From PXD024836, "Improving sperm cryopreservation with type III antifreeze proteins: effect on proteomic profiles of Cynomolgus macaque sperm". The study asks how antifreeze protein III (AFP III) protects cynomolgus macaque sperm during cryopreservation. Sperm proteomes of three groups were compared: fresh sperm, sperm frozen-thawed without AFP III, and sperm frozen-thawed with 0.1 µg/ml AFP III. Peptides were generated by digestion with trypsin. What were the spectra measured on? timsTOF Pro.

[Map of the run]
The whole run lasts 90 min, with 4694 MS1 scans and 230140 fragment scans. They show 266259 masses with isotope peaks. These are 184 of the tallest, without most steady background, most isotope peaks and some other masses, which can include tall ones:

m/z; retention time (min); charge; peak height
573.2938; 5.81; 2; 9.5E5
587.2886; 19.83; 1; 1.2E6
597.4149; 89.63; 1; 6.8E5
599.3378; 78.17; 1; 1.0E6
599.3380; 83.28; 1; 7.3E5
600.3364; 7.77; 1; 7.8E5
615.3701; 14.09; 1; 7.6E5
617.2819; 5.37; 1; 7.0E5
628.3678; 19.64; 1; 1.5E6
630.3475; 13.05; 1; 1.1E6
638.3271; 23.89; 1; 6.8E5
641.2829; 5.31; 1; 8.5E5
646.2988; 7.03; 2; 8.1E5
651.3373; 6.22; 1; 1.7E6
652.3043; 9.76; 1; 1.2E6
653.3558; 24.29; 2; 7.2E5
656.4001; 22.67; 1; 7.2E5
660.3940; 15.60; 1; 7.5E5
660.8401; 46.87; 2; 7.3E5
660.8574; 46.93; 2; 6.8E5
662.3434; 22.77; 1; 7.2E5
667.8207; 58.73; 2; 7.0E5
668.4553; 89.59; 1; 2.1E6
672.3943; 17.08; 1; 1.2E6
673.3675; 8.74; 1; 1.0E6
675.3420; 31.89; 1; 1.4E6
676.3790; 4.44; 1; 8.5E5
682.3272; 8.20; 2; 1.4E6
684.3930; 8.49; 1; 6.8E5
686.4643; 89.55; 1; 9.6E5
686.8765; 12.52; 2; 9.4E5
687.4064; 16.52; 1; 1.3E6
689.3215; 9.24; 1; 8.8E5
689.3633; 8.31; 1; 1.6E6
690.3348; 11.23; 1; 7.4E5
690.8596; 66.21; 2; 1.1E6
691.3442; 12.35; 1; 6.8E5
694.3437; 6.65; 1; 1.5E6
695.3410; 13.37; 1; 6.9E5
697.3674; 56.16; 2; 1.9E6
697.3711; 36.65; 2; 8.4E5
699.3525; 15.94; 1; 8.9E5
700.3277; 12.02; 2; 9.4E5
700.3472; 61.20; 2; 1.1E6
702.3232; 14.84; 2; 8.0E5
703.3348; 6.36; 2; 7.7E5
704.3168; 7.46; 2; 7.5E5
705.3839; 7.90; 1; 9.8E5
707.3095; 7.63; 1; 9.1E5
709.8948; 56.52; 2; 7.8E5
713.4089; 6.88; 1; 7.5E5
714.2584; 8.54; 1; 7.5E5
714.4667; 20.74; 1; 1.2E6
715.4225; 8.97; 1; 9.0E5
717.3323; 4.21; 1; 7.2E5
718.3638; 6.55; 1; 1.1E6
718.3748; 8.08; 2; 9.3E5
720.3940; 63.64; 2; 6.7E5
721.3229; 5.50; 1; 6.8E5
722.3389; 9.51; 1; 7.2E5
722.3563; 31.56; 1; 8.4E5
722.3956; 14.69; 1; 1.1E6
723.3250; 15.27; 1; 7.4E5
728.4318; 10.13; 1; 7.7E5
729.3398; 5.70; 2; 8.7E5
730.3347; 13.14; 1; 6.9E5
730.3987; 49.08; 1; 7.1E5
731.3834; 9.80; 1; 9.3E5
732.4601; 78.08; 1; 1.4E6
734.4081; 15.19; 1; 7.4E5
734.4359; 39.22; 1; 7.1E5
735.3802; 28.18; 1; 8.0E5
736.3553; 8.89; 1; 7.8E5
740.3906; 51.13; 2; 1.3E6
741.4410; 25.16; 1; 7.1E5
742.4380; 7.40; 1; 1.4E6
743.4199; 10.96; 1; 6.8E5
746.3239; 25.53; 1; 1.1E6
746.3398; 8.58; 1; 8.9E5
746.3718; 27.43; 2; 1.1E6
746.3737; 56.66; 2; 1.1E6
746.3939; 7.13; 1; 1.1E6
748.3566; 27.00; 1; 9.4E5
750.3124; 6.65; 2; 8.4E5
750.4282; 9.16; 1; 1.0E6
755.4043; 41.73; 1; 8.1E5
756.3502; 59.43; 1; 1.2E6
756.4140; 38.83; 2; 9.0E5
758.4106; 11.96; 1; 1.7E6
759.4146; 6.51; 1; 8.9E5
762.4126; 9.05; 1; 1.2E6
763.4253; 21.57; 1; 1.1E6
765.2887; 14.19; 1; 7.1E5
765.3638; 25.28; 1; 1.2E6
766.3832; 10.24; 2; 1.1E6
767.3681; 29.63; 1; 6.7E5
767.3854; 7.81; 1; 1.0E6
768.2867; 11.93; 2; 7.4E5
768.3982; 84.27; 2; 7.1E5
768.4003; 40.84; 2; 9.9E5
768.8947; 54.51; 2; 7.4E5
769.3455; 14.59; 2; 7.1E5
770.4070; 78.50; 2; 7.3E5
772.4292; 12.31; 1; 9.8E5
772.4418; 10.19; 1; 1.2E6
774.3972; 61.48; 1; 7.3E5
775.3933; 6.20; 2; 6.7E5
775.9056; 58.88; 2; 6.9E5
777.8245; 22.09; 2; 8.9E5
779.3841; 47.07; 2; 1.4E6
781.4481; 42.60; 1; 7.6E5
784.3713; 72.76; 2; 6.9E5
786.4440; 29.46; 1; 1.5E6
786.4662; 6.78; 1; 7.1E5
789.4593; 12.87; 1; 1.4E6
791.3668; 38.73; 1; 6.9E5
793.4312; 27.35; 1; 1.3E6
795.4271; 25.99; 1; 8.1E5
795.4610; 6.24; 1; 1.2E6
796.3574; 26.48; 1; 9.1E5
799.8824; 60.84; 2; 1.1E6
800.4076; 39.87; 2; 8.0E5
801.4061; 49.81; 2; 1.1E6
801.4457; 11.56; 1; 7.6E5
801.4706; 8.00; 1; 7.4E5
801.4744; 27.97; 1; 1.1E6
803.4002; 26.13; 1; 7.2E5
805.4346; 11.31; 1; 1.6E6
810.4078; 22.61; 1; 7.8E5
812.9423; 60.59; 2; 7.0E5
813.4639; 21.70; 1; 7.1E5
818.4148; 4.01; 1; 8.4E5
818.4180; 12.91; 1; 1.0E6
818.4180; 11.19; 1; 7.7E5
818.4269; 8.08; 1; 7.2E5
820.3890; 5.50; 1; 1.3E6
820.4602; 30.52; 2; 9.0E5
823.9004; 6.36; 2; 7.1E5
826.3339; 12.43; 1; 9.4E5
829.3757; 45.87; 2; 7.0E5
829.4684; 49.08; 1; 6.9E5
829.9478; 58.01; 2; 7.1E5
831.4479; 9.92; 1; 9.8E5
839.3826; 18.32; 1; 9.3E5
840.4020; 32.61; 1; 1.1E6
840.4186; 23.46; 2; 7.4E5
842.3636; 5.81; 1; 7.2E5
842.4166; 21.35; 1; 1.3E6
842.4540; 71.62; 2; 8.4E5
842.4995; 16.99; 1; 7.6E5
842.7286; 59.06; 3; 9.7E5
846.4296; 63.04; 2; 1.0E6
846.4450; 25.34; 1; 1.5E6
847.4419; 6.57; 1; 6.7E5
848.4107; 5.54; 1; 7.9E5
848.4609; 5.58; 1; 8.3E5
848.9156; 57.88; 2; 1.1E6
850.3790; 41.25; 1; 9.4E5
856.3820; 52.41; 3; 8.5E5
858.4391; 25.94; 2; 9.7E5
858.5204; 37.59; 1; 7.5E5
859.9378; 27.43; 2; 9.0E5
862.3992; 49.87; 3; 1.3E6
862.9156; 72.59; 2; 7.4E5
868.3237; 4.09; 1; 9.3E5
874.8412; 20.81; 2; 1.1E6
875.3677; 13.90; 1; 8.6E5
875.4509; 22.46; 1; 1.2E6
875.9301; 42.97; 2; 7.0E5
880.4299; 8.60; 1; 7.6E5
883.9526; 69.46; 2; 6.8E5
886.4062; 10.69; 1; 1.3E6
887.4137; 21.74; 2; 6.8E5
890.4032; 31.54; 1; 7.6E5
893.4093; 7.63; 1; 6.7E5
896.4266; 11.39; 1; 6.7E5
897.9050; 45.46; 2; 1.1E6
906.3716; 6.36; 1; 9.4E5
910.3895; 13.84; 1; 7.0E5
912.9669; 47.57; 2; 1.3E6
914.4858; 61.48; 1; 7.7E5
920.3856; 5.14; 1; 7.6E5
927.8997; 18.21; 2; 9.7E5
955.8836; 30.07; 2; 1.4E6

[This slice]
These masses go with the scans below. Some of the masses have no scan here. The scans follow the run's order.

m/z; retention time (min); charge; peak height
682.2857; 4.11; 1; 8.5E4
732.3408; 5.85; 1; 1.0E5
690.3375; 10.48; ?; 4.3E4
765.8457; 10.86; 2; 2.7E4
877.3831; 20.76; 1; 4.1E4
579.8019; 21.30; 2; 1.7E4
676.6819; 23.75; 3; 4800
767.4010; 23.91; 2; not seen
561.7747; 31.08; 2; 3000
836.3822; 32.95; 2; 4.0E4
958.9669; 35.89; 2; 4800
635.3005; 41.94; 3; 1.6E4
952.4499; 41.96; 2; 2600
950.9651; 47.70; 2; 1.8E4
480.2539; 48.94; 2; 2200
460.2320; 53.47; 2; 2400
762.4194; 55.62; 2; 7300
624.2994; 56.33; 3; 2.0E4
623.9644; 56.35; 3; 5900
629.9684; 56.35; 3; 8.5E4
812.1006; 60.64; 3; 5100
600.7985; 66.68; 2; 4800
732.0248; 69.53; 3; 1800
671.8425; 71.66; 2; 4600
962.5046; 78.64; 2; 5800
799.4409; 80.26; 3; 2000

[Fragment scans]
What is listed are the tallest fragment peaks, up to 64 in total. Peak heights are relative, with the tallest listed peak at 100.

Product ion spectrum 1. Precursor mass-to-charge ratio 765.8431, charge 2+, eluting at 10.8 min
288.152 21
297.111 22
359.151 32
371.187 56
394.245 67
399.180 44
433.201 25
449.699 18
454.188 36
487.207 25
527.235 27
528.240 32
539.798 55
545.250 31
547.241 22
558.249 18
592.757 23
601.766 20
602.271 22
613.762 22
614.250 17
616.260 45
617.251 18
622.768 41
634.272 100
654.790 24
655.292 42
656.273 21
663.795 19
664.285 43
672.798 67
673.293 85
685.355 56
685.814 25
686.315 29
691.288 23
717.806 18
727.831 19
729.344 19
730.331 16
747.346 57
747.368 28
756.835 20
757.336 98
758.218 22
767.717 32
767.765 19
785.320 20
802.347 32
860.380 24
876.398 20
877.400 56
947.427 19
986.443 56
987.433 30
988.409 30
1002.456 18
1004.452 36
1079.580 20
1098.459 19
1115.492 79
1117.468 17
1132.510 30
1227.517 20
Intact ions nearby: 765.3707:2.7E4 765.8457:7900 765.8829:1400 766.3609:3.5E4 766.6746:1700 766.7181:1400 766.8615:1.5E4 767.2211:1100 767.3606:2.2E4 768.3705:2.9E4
Sequence: SVTE[-18.0106]QGAELSNEER (0.70); SVT[-18.0106]EQGAELSNEER (0.15)
Assignments (best match): b3 288.152, a4 371.187, b4 399.180, y3 433.201, b5 527.235, y4 547.241, y10-NH3(2+) 558.249, y11-NH3(2+) 613.762, y5-H2O 616.260, y5-NH3 617.251, y5 634.272, b7 655.292, y12-H2O(2+) 663.795, y12-NH3(2+) 664.285, y12(2+) 672.798, y6-H2O 729.344, y6-NH3 730.331, y6 747.346, p-H2O(2+) 756.835, p-NH3(2+) 757.336, y7 876.398, y8 947.427, y9-H2O 986.443, y9-NH3 987.433, y9 1004.452, y10-NH3 1115.492, y10 1132.510

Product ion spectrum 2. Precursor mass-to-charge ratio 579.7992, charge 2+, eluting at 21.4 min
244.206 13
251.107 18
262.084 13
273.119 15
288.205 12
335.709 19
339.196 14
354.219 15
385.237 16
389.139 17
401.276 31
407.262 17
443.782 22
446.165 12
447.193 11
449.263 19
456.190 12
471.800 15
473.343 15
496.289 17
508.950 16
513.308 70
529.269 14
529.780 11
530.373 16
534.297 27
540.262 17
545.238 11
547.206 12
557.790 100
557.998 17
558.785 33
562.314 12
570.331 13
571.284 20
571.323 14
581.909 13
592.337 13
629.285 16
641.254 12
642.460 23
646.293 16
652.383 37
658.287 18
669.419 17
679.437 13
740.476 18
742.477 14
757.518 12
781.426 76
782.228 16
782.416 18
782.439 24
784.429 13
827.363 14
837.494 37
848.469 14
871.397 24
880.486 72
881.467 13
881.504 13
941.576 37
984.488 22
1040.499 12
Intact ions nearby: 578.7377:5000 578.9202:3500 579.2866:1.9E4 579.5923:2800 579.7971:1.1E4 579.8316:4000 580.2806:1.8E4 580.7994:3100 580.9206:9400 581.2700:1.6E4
Sequence: TC[+57.0215]VERPQLR (0.98)
Assignments: b2 262.084, y2 288.205, y7(2+) 449.263, y4-NH3 496.289, y4 513.308, y8(2+) 529.269, p-NH3(2+) 571.284, b5 646.293, y5-NH3 652.383, y5 669.419, y6-NH3 781.426, b7 871.397, y7-NH3 880.486, b8 984.488

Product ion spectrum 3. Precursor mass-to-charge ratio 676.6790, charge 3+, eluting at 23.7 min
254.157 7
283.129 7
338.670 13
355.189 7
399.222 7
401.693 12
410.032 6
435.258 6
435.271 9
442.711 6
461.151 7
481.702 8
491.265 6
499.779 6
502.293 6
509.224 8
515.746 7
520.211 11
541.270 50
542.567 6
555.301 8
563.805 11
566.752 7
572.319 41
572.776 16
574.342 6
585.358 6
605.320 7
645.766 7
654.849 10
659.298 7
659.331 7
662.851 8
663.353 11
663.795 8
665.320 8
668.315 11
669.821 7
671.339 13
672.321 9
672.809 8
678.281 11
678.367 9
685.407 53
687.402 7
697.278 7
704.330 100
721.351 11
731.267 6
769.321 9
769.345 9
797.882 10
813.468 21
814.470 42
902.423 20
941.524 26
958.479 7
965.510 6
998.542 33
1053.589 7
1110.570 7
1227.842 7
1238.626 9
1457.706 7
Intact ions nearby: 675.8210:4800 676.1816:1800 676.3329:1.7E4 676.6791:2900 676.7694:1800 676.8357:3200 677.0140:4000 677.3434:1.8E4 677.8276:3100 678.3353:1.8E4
Sequence: ARPTDYPTQGQQLHFIR (0.99)
Assignments: int. RP 254.157, y3 435.271, b8-H2O(2+) 442.711, y8-NH3(2+) 491.265, y8(2+) 499.779, b9(2+) 515.746, b5 541.270, y4-NH3 555.301, y9(2+) 563.805, y4 572.319, y10-H2O(2+) 605.320, y11(2+) 662.851, y11(2+) isotope 663.353, b12-NH3(2+) 663.795, b12(2+) 672.321, y5 685.407, b6 704.330, y6 813.468, b8 902.423, y7 941.524, y8 998.542

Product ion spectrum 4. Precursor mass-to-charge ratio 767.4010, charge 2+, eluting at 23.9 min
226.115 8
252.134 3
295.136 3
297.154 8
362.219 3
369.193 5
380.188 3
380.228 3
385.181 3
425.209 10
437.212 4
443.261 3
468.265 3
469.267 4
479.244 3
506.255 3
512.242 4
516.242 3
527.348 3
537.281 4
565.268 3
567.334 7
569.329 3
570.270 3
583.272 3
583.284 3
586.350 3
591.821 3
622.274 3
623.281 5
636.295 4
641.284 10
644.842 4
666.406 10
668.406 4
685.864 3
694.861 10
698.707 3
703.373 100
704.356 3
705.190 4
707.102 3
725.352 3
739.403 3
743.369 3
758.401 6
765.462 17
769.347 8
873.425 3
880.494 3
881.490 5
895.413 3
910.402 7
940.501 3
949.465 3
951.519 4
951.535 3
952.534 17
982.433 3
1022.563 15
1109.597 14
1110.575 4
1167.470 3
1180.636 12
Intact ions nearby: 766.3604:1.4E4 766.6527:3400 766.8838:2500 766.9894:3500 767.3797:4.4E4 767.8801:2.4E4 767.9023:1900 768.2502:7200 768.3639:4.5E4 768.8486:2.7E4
Sequence: GAPQASAADVVVVHGR (0.99)
Assignments: b3 226.115, int. APQ 297.154, y3 369.193, b5 425.209, y4 468.265, b6 512.242, b7-H2O 565.268, y5 567.334, b7 583.284, b8-H2O 636.295, y6 666.406, y14-NH3(2+) 694.861, y14(2+) 703.373, p-H2O(2+) 758.401, y7 765.462, b9 769.347, y8 880.494, b11-H2O 949.465, y9 951.535, y10 1022.563, y11 1109.597, y12 1180.636

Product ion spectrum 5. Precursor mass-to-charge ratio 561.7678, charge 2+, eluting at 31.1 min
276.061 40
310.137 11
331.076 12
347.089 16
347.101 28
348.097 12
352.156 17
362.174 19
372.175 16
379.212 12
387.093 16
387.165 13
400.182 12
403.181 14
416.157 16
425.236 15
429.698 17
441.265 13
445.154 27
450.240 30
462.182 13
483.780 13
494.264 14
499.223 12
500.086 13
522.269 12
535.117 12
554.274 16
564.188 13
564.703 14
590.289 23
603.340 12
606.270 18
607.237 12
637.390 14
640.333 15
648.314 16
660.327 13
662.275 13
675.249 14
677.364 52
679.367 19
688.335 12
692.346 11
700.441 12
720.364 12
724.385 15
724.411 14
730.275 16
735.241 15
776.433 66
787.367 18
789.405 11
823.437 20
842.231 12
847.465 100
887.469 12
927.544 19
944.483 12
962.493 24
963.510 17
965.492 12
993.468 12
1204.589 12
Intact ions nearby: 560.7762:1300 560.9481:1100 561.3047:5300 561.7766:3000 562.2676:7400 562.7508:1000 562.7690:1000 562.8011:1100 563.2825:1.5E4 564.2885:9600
Sequence: C[+57.0215]DAVNLAFGR (0.99)
Assignments: b2 276.061, b3 347.101, y3-NH3 362.174, y4 450.240, y6 677.364, y7 776.433, y8 847.465, y9-H2O 944.483, y9 962.493

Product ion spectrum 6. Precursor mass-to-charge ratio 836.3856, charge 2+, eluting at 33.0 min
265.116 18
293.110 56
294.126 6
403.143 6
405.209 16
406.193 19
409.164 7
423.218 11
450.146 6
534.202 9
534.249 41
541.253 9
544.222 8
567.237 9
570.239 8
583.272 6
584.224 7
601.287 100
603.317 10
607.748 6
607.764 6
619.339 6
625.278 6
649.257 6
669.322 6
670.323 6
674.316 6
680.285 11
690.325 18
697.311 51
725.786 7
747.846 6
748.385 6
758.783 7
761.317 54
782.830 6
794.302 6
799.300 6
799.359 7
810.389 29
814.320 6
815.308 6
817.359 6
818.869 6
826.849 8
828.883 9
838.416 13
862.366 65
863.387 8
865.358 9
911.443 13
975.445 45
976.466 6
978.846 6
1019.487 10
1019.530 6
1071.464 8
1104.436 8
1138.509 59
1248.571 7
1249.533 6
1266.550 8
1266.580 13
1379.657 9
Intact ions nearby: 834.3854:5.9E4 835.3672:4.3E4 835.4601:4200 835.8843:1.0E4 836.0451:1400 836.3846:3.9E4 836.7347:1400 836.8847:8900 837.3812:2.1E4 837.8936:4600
Sequence: YEIQYLTC[+57.0215]PNDQK (0.99)
Assignments: a2 265.116, b2 293.110, int. IQY 405.209, b3 406.193, b4 534.249, y5-H2O 583.272, y5 601.287, y10-NH3(2+) 625.278, a5 669.322, b5-NH3 680.285, y11(2+) 690.325, b5 697.311, y6 761.317, b6 810.389, y7 862.366, b7 911.443, y8 975.445, b8 1071.464, y9 1138.509, y10-H2O 1248.571, y10-NH3 1249.533, y10 1266.580, y11 1379.657

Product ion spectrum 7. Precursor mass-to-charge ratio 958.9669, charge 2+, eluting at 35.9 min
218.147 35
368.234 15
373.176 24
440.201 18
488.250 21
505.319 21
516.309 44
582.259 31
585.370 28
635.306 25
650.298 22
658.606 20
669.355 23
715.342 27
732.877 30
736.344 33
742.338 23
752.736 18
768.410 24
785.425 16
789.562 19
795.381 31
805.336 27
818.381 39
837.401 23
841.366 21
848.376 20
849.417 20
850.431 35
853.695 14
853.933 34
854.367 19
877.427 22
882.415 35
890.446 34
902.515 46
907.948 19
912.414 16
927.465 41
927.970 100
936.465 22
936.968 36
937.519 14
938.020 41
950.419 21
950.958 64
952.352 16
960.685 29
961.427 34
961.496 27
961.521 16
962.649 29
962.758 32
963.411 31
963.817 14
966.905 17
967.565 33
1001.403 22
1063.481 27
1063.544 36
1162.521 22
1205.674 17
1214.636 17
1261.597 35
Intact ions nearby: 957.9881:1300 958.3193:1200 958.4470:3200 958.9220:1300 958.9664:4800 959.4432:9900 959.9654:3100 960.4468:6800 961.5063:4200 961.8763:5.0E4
Sequence: GVMLSHDNITWM[+15.9949]AGAVAK (0.90)
Assignments: y2 218.147, b5 488.250, y6 516.309, y13(2+) 715.342, y8-CH4SO 785.425, y8 849.417, b8 854.367, b9-NH3 950.419, y10 1063.544

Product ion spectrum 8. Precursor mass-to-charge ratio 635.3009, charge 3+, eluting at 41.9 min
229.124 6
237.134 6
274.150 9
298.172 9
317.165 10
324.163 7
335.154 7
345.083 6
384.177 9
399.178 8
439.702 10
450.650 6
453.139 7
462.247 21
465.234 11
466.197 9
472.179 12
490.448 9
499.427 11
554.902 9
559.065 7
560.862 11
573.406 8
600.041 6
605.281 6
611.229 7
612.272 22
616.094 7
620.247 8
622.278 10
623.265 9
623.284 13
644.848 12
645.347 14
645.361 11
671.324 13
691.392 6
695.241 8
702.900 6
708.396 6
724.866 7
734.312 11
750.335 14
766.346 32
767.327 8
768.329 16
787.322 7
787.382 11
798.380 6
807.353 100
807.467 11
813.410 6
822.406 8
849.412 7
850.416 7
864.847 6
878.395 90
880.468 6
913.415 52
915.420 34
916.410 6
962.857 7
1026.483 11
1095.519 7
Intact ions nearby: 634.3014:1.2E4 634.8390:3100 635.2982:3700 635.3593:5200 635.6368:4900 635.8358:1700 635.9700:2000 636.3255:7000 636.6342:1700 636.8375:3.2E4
Sequence: DVLHM[+15.9949]PGFLAGQC[+57.0215]DLSK (0.99)
Assignments: y8(2+) 439.702, y4 462.247, b4 465.234, b5 612.272, y5 622.278, y6 750.335, b7 766.346, y7 807.353, b8-CH4SO 849.412, b8-CH4SO isotope 850.416, y8 878.395, b8 913.415, b9 1026.483

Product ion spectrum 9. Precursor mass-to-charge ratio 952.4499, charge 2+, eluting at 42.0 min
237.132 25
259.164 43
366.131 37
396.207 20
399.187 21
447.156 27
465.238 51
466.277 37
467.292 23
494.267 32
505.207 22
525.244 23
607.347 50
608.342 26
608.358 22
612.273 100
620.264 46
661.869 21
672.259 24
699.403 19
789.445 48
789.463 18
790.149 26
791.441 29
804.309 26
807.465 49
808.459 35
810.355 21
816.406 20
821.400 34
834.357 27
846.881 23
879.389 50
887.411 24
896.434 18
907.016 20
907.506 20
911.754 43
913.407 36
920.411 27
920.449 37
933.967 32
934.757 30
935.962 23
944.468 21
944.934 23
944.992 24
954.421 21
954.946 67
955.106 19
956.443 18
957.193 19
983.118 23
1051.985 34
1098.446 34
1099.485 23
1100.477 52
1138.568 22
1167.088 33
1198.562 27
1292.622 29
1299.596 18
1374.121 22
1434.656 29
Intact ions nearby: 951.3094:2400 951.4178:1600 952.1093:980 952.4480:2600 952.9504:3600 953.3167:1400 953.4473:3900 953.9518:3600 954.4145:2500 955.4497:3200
Same neutral mass as scan 8, in a different charge state and at about the same time. Recurring here: scan 8's b4, b5 and b8.
Sequence: DVLHM[+15.9949]PGFLAGQC[+57.0215]DLSK (0.90)
Assignments: b4 465.238, b5 612.273, b16(2+) 879.389, b8 913.407, p-CH4SO(2+) 920.449, y12 1292.622

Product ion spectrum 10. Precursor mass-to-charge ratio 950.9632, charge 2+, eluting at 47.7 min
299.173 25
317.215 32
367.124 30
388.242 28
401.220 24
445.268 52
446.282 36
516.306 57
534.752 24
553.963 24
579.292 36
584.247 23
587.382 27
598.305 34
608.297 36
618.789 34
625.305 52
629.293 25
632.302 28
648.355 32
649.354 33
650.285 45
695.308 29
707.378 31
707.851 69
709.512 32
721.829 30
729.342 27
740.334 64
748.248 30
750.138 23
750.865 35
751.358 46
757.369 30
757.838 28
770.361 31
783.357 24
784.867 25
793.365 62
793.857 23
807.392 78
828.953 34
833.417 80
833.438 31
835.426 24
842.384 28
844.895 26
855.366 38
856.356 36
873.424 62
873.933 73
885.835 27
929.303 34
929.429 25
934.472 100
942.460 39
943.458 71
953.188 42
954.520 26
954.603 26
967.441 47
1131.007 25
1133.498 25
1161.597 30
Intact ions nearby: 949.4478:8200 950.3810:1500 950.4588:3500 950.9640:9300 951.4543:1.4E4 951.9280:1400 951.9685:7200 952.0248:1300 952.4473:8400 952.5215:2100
Sequence: GVMLSHDNITWMAGAVAK (0.90)
Assignments: y3 317.215, b4 401.220, y5 445.268, y6 516.306, b10(2+) 534.752, b11-H2O(2+) 618.789, b6 625.305, b7 740.334, y14(2+) 750.865, y15(2+) 807.392, y8 833.438, b16(2+) 842.384, y9 934.472, p-NH3(2+) 942.460, b9 967.441, y11 1161.597

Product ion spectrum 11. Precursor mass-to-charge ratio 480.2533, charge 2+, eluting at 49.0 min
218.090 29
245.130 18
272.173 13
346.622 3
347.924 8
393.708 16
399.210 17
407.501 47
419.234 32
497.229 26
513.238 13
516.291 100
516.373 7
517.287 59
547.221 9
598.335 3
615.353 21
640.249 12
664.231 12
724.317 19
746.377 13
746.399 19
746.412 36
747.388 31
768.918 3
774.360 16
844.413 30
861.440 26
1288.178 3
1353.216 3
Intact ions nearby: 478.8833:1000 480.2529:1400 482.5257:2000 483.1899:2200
Sequence: unassigned

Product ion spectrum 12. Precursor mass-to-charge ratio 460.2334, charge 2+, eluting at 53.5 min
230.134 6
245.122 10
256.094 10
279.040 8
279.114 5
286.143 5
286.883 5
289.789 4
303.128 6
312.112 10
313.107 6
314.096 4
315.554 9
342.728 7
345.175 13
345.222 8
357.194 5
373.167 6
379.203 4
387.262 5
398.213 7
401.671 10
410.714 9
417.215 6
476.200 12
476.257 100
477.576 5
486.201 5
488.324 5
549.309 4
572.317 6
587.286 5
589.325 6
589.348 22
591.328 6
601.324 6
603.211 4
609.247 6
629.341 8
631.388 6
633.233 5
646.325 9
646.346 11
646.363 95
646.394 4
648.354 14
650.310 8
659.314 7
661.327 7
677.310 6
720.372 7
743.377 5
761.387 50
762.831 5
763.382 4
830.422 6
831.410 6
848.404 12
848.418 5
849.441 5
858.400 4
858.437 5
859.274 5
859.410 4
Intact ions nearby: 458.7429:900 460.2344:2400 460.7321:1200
Sequence: ASDGIMVAR (0.99)
Assignments: b3-H2O 256.094, b4-H2O 313.107, y3 345.222, int. SDGI 373.167, y4 476.257, y5-NH3 572.317, y5 589.348, y6-NH3 629.341, y6 646.363, y7-H2O 743.377, y7 761.387, y8-H2O 830.422, y8 848.418

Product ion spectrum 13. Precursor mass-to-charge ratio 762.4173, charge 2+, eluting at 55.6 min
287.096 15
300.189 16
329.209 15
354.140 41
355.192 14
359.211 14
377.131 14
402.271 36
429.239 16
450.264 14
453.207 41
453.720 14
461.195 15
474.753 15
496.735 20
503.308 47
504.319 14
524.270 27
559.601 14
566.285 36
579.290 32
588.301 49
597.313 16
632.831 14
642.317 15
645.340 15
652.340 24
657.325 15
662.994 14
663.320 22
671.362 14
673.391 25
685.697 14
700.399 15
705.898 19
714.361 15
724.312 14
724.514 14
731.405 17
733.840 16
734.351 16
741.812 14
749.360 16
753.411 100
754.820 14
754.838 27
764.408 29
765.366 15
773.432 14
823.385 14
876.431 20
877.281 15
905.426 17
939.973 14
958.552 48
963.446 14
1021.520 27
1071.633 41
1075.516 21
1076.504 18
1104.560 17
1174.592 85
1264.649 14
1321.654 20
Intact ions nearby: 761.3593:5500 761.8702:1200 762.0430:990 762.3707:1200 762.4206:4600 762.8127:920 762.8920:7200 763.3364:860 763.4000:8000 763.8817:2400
Sequence: HTDVLNEIVTAAIK (0.99)
Assignments: b3 354.140, y4 402.271, b4 453.207, b5 566.285, b11-H2O(2+) 588.301, b11(2+) 597.313, b12(2+) 632.831, b6-NH3 663.320, p-H2O(2+) 753.411, b8-NH3 905.426, y9 958.552, b9 1021.520, y10 1071.633, b10-H2O 1104.560, b12 1264.649

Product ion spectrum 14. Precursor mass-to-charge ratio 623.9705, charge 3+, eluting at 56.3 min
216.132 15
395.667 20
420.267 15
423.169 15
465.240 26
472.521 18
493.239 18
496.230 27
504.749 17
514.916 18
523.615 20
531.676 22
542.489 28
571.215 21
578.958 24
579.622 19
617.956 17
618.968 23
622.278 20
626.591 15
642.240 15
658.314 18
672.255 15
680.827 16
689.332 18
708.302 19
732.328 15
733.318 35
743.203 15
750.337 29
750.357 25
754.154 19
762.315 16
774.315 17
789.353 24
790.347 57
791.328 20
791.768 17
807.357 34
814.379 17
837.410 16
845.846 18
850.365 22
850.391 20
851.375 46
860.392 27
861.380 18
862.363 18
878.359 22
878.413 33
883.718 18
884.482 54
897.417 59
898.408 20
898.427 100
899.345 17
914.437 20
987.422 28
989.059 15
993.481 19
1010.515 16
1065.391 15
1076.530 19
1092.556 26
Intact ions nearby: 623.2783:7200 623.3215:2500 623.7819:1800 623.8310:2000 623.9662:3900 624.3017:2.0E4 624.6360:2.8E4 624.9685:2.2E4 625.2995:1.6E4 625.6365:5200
Sequence: no peptide assigned

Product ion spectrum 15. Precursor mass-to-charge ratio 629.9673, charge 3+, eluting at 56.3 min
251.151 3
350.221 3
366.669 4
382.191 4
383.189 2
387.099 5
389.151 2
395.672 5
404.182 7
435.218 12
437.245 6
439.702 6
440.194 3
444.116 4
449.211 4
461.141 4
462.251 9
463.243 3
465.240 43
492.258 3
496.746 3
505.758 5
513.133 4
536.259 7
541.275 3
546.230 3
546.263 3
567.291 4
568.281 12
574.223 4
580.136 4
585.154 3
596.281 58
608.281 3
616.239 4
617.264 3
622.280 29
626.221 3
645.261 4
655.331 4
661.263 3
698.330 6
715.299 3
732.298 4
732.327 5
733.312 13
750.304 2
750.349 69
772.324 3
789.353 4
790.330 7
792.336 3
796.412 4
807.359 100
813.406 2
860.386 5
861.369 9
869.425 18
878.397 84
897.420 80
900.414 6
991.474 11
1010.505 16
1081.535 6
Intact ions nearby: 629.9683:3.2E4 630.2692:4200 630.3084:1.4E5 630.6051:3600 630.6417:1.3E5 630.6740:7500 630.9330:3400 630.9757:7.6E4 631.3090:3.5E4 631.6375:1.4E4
Against scan 8, this peptide measures about 16.00 Da lighter. Shared peaks include that scan's b4, y4, y5, y7, y8 and y8(2+). Moved by the same mass: scan 8's b5 to 596.281, b7 to 750.349, b8 to 897.420.
Sequence: DVLHMPGFLAGQC[+57.0215]DLSK (0.99)
Assignments: y6-H2O(2+) 366.669, y7-NH3(2+) 395.672, y7(2+) 404.182, a4 437.245, y8(2+) 439.702, b8(2+) 449.211, int. GQC[+57.0215]D 461.141, y4 462.251, b4 465.240, b9-H2O(2+) 496.746, b9(2+) 505.758, b10(2+) 541.275, a5 568.281, b5 596.281, y5 622.280, y6-H2O 732.327, y6-NH3 733.312, b7 750.349, y7-H2O 789.353, y7-NH3 790.330, y7 807.359, y8-H2O 860.386, y8-NH3 861.369, a8 869.425, y8 878.397, b8 897.420, y9 991.474, b9 1010.505, b10 1081.535

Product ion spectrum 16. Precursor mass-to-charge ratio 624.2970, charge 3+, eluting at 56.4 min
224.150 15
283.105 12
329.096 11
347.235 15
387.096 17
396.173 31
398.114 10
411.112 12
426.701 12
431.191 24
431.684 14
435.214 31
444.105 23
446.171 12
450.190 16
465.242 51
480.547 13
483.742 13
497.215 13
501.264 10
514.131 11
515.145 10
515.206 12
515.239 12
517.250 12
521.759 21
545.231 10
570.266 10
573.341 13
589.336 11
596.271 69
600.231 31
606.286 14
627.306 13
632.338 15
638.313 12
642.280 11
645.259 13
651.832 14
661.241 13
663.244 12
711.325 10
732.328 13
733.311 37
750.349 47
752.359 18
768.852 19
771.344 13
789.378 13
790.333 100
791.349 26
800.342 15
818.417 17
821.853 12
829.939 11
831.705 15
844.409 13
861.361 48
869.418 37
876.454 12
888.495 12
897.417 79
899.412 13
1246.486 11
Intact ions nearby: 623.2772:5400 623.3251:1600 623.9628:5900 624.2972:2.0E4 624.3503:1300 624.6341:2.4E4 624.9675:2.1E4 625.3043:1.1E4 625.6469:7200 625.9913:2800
Compared with scan 15, this peptide measures about 17.01 Da lighter. Recurring here: that scan's b4, b5, b7 and b8. Shifted by that mass, divided by the ion's charge: that scan's y7 to 790.333, y8(2+) to 431.191.
Sequence: DVLHMPGFLAGQ[-17.0265]C[+57.0215]DLSK (0.60)
Assignments: y3 347.235, int. Q[-17.0265]C[+57.0215]D 387.096, y8(2+) 431.191, b4 465.242, y14(3+) 515.239, b5 596.271, y12(2+) 638.313, y6 733.311, b7 750.349, y7 790.333, y8 861.361, y16-H2O(2+) 869.418, b8 897.417

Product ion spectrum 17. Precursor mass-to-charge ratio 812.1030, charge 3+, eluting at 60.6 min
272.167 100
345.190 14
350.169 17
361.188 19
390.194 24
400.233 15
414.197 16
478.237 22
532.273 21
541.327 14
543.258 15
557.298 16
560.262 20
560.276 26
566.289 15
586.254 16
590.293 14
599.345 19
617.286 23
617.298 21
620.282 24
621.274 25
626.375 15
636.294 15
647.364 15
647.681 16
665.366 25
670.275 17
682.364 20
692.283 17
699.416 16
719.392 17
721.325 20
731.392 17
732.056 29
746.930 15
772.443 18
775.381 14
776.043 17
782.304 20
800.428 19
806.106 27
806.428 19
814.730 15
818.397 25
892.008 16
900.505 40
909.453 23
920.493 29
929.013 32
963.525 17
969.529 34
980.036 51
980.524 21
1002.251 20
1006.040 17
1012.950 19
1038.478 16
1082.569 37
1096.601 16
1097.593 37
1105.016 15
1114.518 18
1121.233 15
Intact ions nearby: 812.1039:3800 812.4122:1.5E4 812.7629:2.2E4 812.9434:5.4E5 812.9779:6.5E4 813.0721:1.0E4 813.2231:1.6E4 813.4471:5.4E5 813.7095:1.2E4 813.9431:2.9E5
Sequence: LEFSTGPNPSIAK[+43.0058]HTLVVLDPR (0.25)
Assignments: y2 272.167, b3 390.194, b5-H2O 560.276, y5 599.345, b6-H2O 617.298, y20(3+) 731.392, p-H2O(3+) 806.106, p-NH3(3+) 806.428, y16-NH3(2+) 892.008, y16(2+) 900.505, y17-NH3(2+) 920.493, y17(2+) 929.013, y20(2+) 1096.601

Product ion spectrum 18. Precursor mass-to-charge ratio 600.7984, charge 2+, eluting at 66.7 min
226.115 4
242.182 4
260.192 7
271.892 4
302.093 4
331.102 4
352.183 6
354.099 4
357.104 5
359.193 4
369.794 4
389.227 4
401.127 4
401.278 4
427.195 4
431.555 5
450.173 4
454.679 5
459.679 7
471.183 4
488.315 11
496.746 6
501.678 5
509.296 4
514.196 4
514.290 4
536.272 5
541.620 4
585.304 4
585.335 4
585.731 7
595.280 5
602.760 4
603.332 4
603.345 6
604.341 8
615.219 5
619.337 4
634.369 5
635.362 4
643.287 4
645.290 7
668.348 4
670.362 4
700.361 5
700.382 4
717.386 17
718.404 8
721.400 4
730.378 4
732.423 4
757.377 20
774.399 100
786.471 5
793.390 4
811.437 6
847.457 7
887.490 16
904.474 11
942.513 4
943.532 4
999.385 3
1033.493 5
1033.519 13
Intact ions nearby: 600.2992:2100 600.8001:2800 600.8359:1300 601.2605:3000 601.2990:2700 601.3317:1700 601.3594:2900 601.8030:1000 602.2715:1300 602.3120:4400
Sequence: C[+39.9949]GLLGNDSLLR (0.70)
Assignments: y6(2+) 359.193, y3 401.278, b4 427.195, y4 488.315, y5-H2O 585.335, y5 603.345, y6-NH3 700.361, y6 717.386, y7-NH3 757.377, y7 774.399, y8 887.490

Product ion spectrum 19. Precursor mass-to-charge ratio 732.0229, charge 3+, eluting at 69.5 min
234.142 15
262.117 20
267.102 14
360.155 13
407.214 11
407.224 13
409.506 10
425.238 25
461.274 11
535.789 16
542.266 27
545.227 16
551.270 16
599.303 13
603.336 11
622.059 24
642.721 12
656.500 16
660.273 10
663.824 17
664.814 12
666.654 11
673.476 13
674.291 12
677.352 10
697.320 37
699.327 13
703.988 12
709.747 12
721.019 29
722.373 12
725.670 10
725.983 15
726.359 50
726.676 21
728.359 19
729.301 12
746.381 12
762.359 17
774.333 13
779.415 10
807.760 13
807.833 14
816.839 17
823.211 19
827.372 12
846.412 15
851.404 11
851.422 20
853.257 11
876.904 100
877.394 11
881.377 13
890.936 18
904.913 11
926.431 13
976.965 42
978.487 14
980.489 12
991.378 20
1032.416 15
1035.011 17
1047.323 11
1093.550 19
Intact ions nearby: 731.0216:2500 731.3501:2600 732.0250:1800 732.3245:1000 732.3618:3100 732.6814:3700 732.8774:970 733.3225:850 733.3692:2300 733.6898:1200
Sequence: QLTVVMEHYLEEFNNISK (0.90)
Assignments: y2 234.142, int. VME 360.155, b4-NH3 425.238, y4 461.274, b9-H2O(2+) 542.266, b9(2+) 551.270, b10-NH3(2+) 599.303, b11-NH3(2+) 663.824, y11(2+) 697.320, y6 722.373, p-NH3(3+) 726.359, y13(2+) 827.372, y7 851.422, y14(2+) 876.904, y15(2+) 926.431, y16(2+) 976.965, y9 1093.550

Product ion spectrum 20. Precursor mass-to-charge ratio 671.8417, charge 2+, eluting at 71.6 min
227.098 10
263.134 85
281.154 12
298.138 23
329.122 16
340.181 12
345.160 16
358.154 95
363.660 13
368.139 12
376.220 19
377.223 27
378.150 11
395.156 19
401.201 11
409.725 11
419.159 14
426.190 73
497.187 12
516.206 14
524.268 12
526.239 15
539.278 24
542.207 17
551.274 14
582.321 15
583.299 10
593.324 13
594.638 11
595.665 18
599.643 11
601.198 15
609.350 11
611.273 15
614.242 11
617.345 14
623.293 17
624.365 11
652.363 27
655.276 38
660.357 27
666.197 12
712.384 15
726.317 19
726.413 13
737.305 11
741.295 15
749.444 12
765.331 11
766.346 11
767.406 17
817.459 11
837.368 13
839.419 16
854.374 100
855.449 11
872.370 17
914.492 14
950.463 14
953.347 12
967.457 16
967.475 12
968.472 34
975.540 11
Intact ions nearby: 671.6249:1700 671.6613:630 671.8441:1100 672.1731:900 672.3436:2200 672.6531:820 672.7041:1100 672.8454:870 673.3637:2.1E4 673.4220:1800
Sequence: IEDAPEAQILPF (0.99)
Assignments: y2 263.134, int. APE 298.138, b3 358.154, y3 376.220, b5 526.239, int. PEAQI 539.278, int. PEAQIL 652.363, b6 655.276, b7 726.317, y7 817.459, b8-NH3 837.368, b8 854.374, y8 914.492, b9-NH3 950.463, b9 967.475

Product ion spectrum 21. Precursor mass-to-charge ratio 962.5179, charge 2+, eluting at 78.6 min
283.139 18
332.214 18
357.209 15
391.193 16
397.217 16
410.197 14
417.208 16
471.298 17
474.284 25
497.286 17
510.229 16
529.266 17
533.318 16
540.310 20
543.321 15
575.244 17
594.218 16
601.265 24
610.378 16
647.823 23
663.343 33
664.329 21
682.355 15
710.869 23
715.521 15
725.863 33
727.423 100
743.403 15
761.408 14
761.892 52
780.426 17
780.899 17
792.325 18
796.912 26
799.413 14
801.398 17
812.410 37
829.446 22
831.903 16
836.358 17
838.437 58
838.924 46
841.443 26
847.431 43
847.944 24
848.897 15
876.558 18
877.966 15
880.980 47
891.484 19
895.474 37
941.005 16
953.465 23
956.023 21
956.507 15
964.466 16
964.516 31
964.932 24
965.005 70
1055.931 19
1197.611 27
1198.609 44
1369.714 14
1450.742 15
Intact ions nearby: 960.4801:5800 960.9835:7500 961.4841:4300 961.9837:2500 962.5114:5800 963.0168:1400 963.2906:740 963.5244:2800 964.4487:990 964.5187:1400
Sequence: KLDSLTTSFGFPVGAATLV (0.40)
Assignments: y3 332.214, b3 357.209, y5 474.284, b5-NH3 540.310, b12(2+) 647.823, b14(2+) 725.863, y8 727.423, b15(2+) 761.408, b16(2+) 796.912, b17-H2O(2+) 838.437, b17-NH3(2+) 838.924, b17(2+) 847.431, b18-NH3(2+) 895.474, b11 1197.611, b14 1450.742

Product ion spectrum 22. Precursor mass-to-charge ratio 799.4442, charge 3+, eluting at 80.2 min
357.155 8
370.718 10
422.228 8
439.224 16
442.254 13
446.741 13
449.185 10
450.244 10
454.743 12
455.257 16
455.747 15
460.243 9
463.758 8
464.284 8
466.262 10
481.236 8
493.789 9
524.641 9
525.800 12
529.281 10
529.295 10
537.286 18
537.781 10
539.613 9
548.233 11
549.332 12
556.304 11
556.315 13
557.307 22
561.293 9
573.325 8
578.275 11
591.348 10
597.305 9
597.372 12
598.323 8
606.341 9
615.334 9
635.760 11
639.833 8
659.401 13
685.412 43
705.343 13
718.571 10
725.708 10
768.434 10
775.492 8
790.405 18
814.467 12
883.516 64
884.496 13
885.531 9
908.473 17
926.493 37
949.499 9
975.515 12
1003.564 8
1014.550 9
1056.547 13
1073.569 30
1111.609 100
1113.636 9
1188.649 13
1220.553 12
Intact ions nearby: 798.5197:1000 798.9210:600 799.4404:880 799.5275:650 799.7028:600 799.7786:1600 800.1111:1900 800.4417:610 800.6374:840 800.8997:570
Sequence: ALQNK[+43.0058]GISAFLVPMPTPGLTLGK (0.25); [+43.0058]-ALQNKGISAFLVPMPTPGLTLGK (0.15)
Assignments (best match): y9(2+) 442.254, b9-H2O(2+) 454.743, b9(2+) 463.758, int. PTPGL 466.262, b10(2+) 537.286, y11(2+) 556.315, b5 598.323, y7 685.412, b7 768.434, y9 883.516, b9-H2O 908.473, b9 926.493, y10 1014.550, b10-NH3 1056.547, b10 1073.569, y11 1111.609

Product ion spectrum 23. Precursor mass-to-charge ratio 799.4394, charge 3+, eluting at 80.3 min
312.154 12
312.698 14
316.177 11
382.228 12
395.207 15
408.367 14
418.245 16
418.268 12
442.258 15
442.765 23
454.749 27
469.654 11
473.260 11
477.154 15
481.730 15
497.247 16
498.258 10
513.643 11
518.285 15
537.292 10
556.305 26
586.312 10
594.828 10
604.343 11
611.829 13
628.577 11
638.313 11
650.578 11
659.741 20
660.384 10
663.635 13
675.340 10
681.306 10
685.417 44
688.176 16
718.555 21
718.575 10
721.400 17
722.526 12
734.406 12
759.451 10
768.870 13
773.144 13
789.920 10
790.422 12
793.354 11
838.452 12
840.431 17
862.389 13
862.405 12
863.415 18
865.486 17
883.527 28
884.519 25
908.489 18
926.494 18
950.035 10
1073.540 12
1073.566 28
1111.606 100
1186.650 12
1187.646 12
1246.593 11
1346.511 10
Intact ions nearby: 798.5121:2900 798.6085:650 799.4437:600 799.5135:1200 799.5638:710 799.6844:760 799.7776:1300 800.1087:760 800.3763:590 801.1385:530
Sequence: ALQNK[+43.0058]GISAFLVPMPTPGLTLGK (0.25); [+43.0058]-ALQNKGISAFLVPMPTPGLTLGK (0.10)
Assignments (best match): y4 418.268, y9(2+) 442.258, b9-H2O(2+) 454.749, b10(2+) 537.292, y11(2+) 556.305, b6-NH3 638.313, y7 685.417, b8-NH3 838.452, y9 883.527, b9-H2O 908.489, b9 926.494, b10 1073.566, y11 1111.606, b11 1186.650, b11 isotope 1187.646

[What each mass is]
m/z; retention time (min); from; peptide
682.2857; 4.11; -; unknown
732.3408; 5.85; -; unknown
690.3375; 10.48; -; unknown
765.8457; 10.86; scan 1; SVTE[-18.0106]QGAELSNEER (site uncertain)
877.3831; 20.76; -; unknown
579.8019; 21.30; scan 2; TC[+57.0215]VERPQLR
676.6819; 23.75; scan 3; ARPTDYPTQGQQLHFIR
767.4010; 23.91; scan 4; GAPQASAADVVVVHGR
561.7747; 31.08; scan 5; C[+57.0215]DAVNLAFGR
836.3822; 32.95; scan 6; YEIQYLTC[+57.0215]PNDQK
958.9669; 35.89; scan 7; GVMLSHDNITWM[+15.9949]AGAVAK
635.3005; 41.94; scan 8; DVLHM[+15.9949]PGFLAGQC[+57.0215]DLSK
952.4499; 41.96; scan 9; DVLHM[+15.9949]PGFLAGQC[+57.0215]DLSK
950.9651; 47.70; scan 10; GVMLSHDNITWMAGAVAK
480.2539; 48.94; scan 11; unknown
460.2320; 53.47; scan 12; ASDGIMVAR
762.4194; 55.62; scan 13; HTDVLNEIVTAAIK
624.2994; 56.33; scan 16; DVLHMPGFLAGQ[-17.0265]C[+57.0215]DLSK (uncertain)
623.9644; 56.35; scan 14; unknown
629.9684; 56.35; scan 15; DVLHMPGFLAGQC[+57.0215]DLSK
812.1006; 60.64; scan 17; LEFSTGPNPSIAK[+43.0058]HTLVVLDPR (only a guess)
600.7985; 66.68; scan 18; C[+39.9949]GLLGNDSLLR (uncertain)
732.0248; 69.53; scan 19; QLTVVMEHYLEEFNNISK
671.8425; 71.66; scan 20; IEDAPEAQILPF
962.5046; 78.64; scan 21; KLDSLTTSFGFPVGAATLV (only a guess)
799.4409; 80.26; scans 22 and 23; ALQNK[+43.0058]GISAFLVPMPTPGLTLGK (only a guess)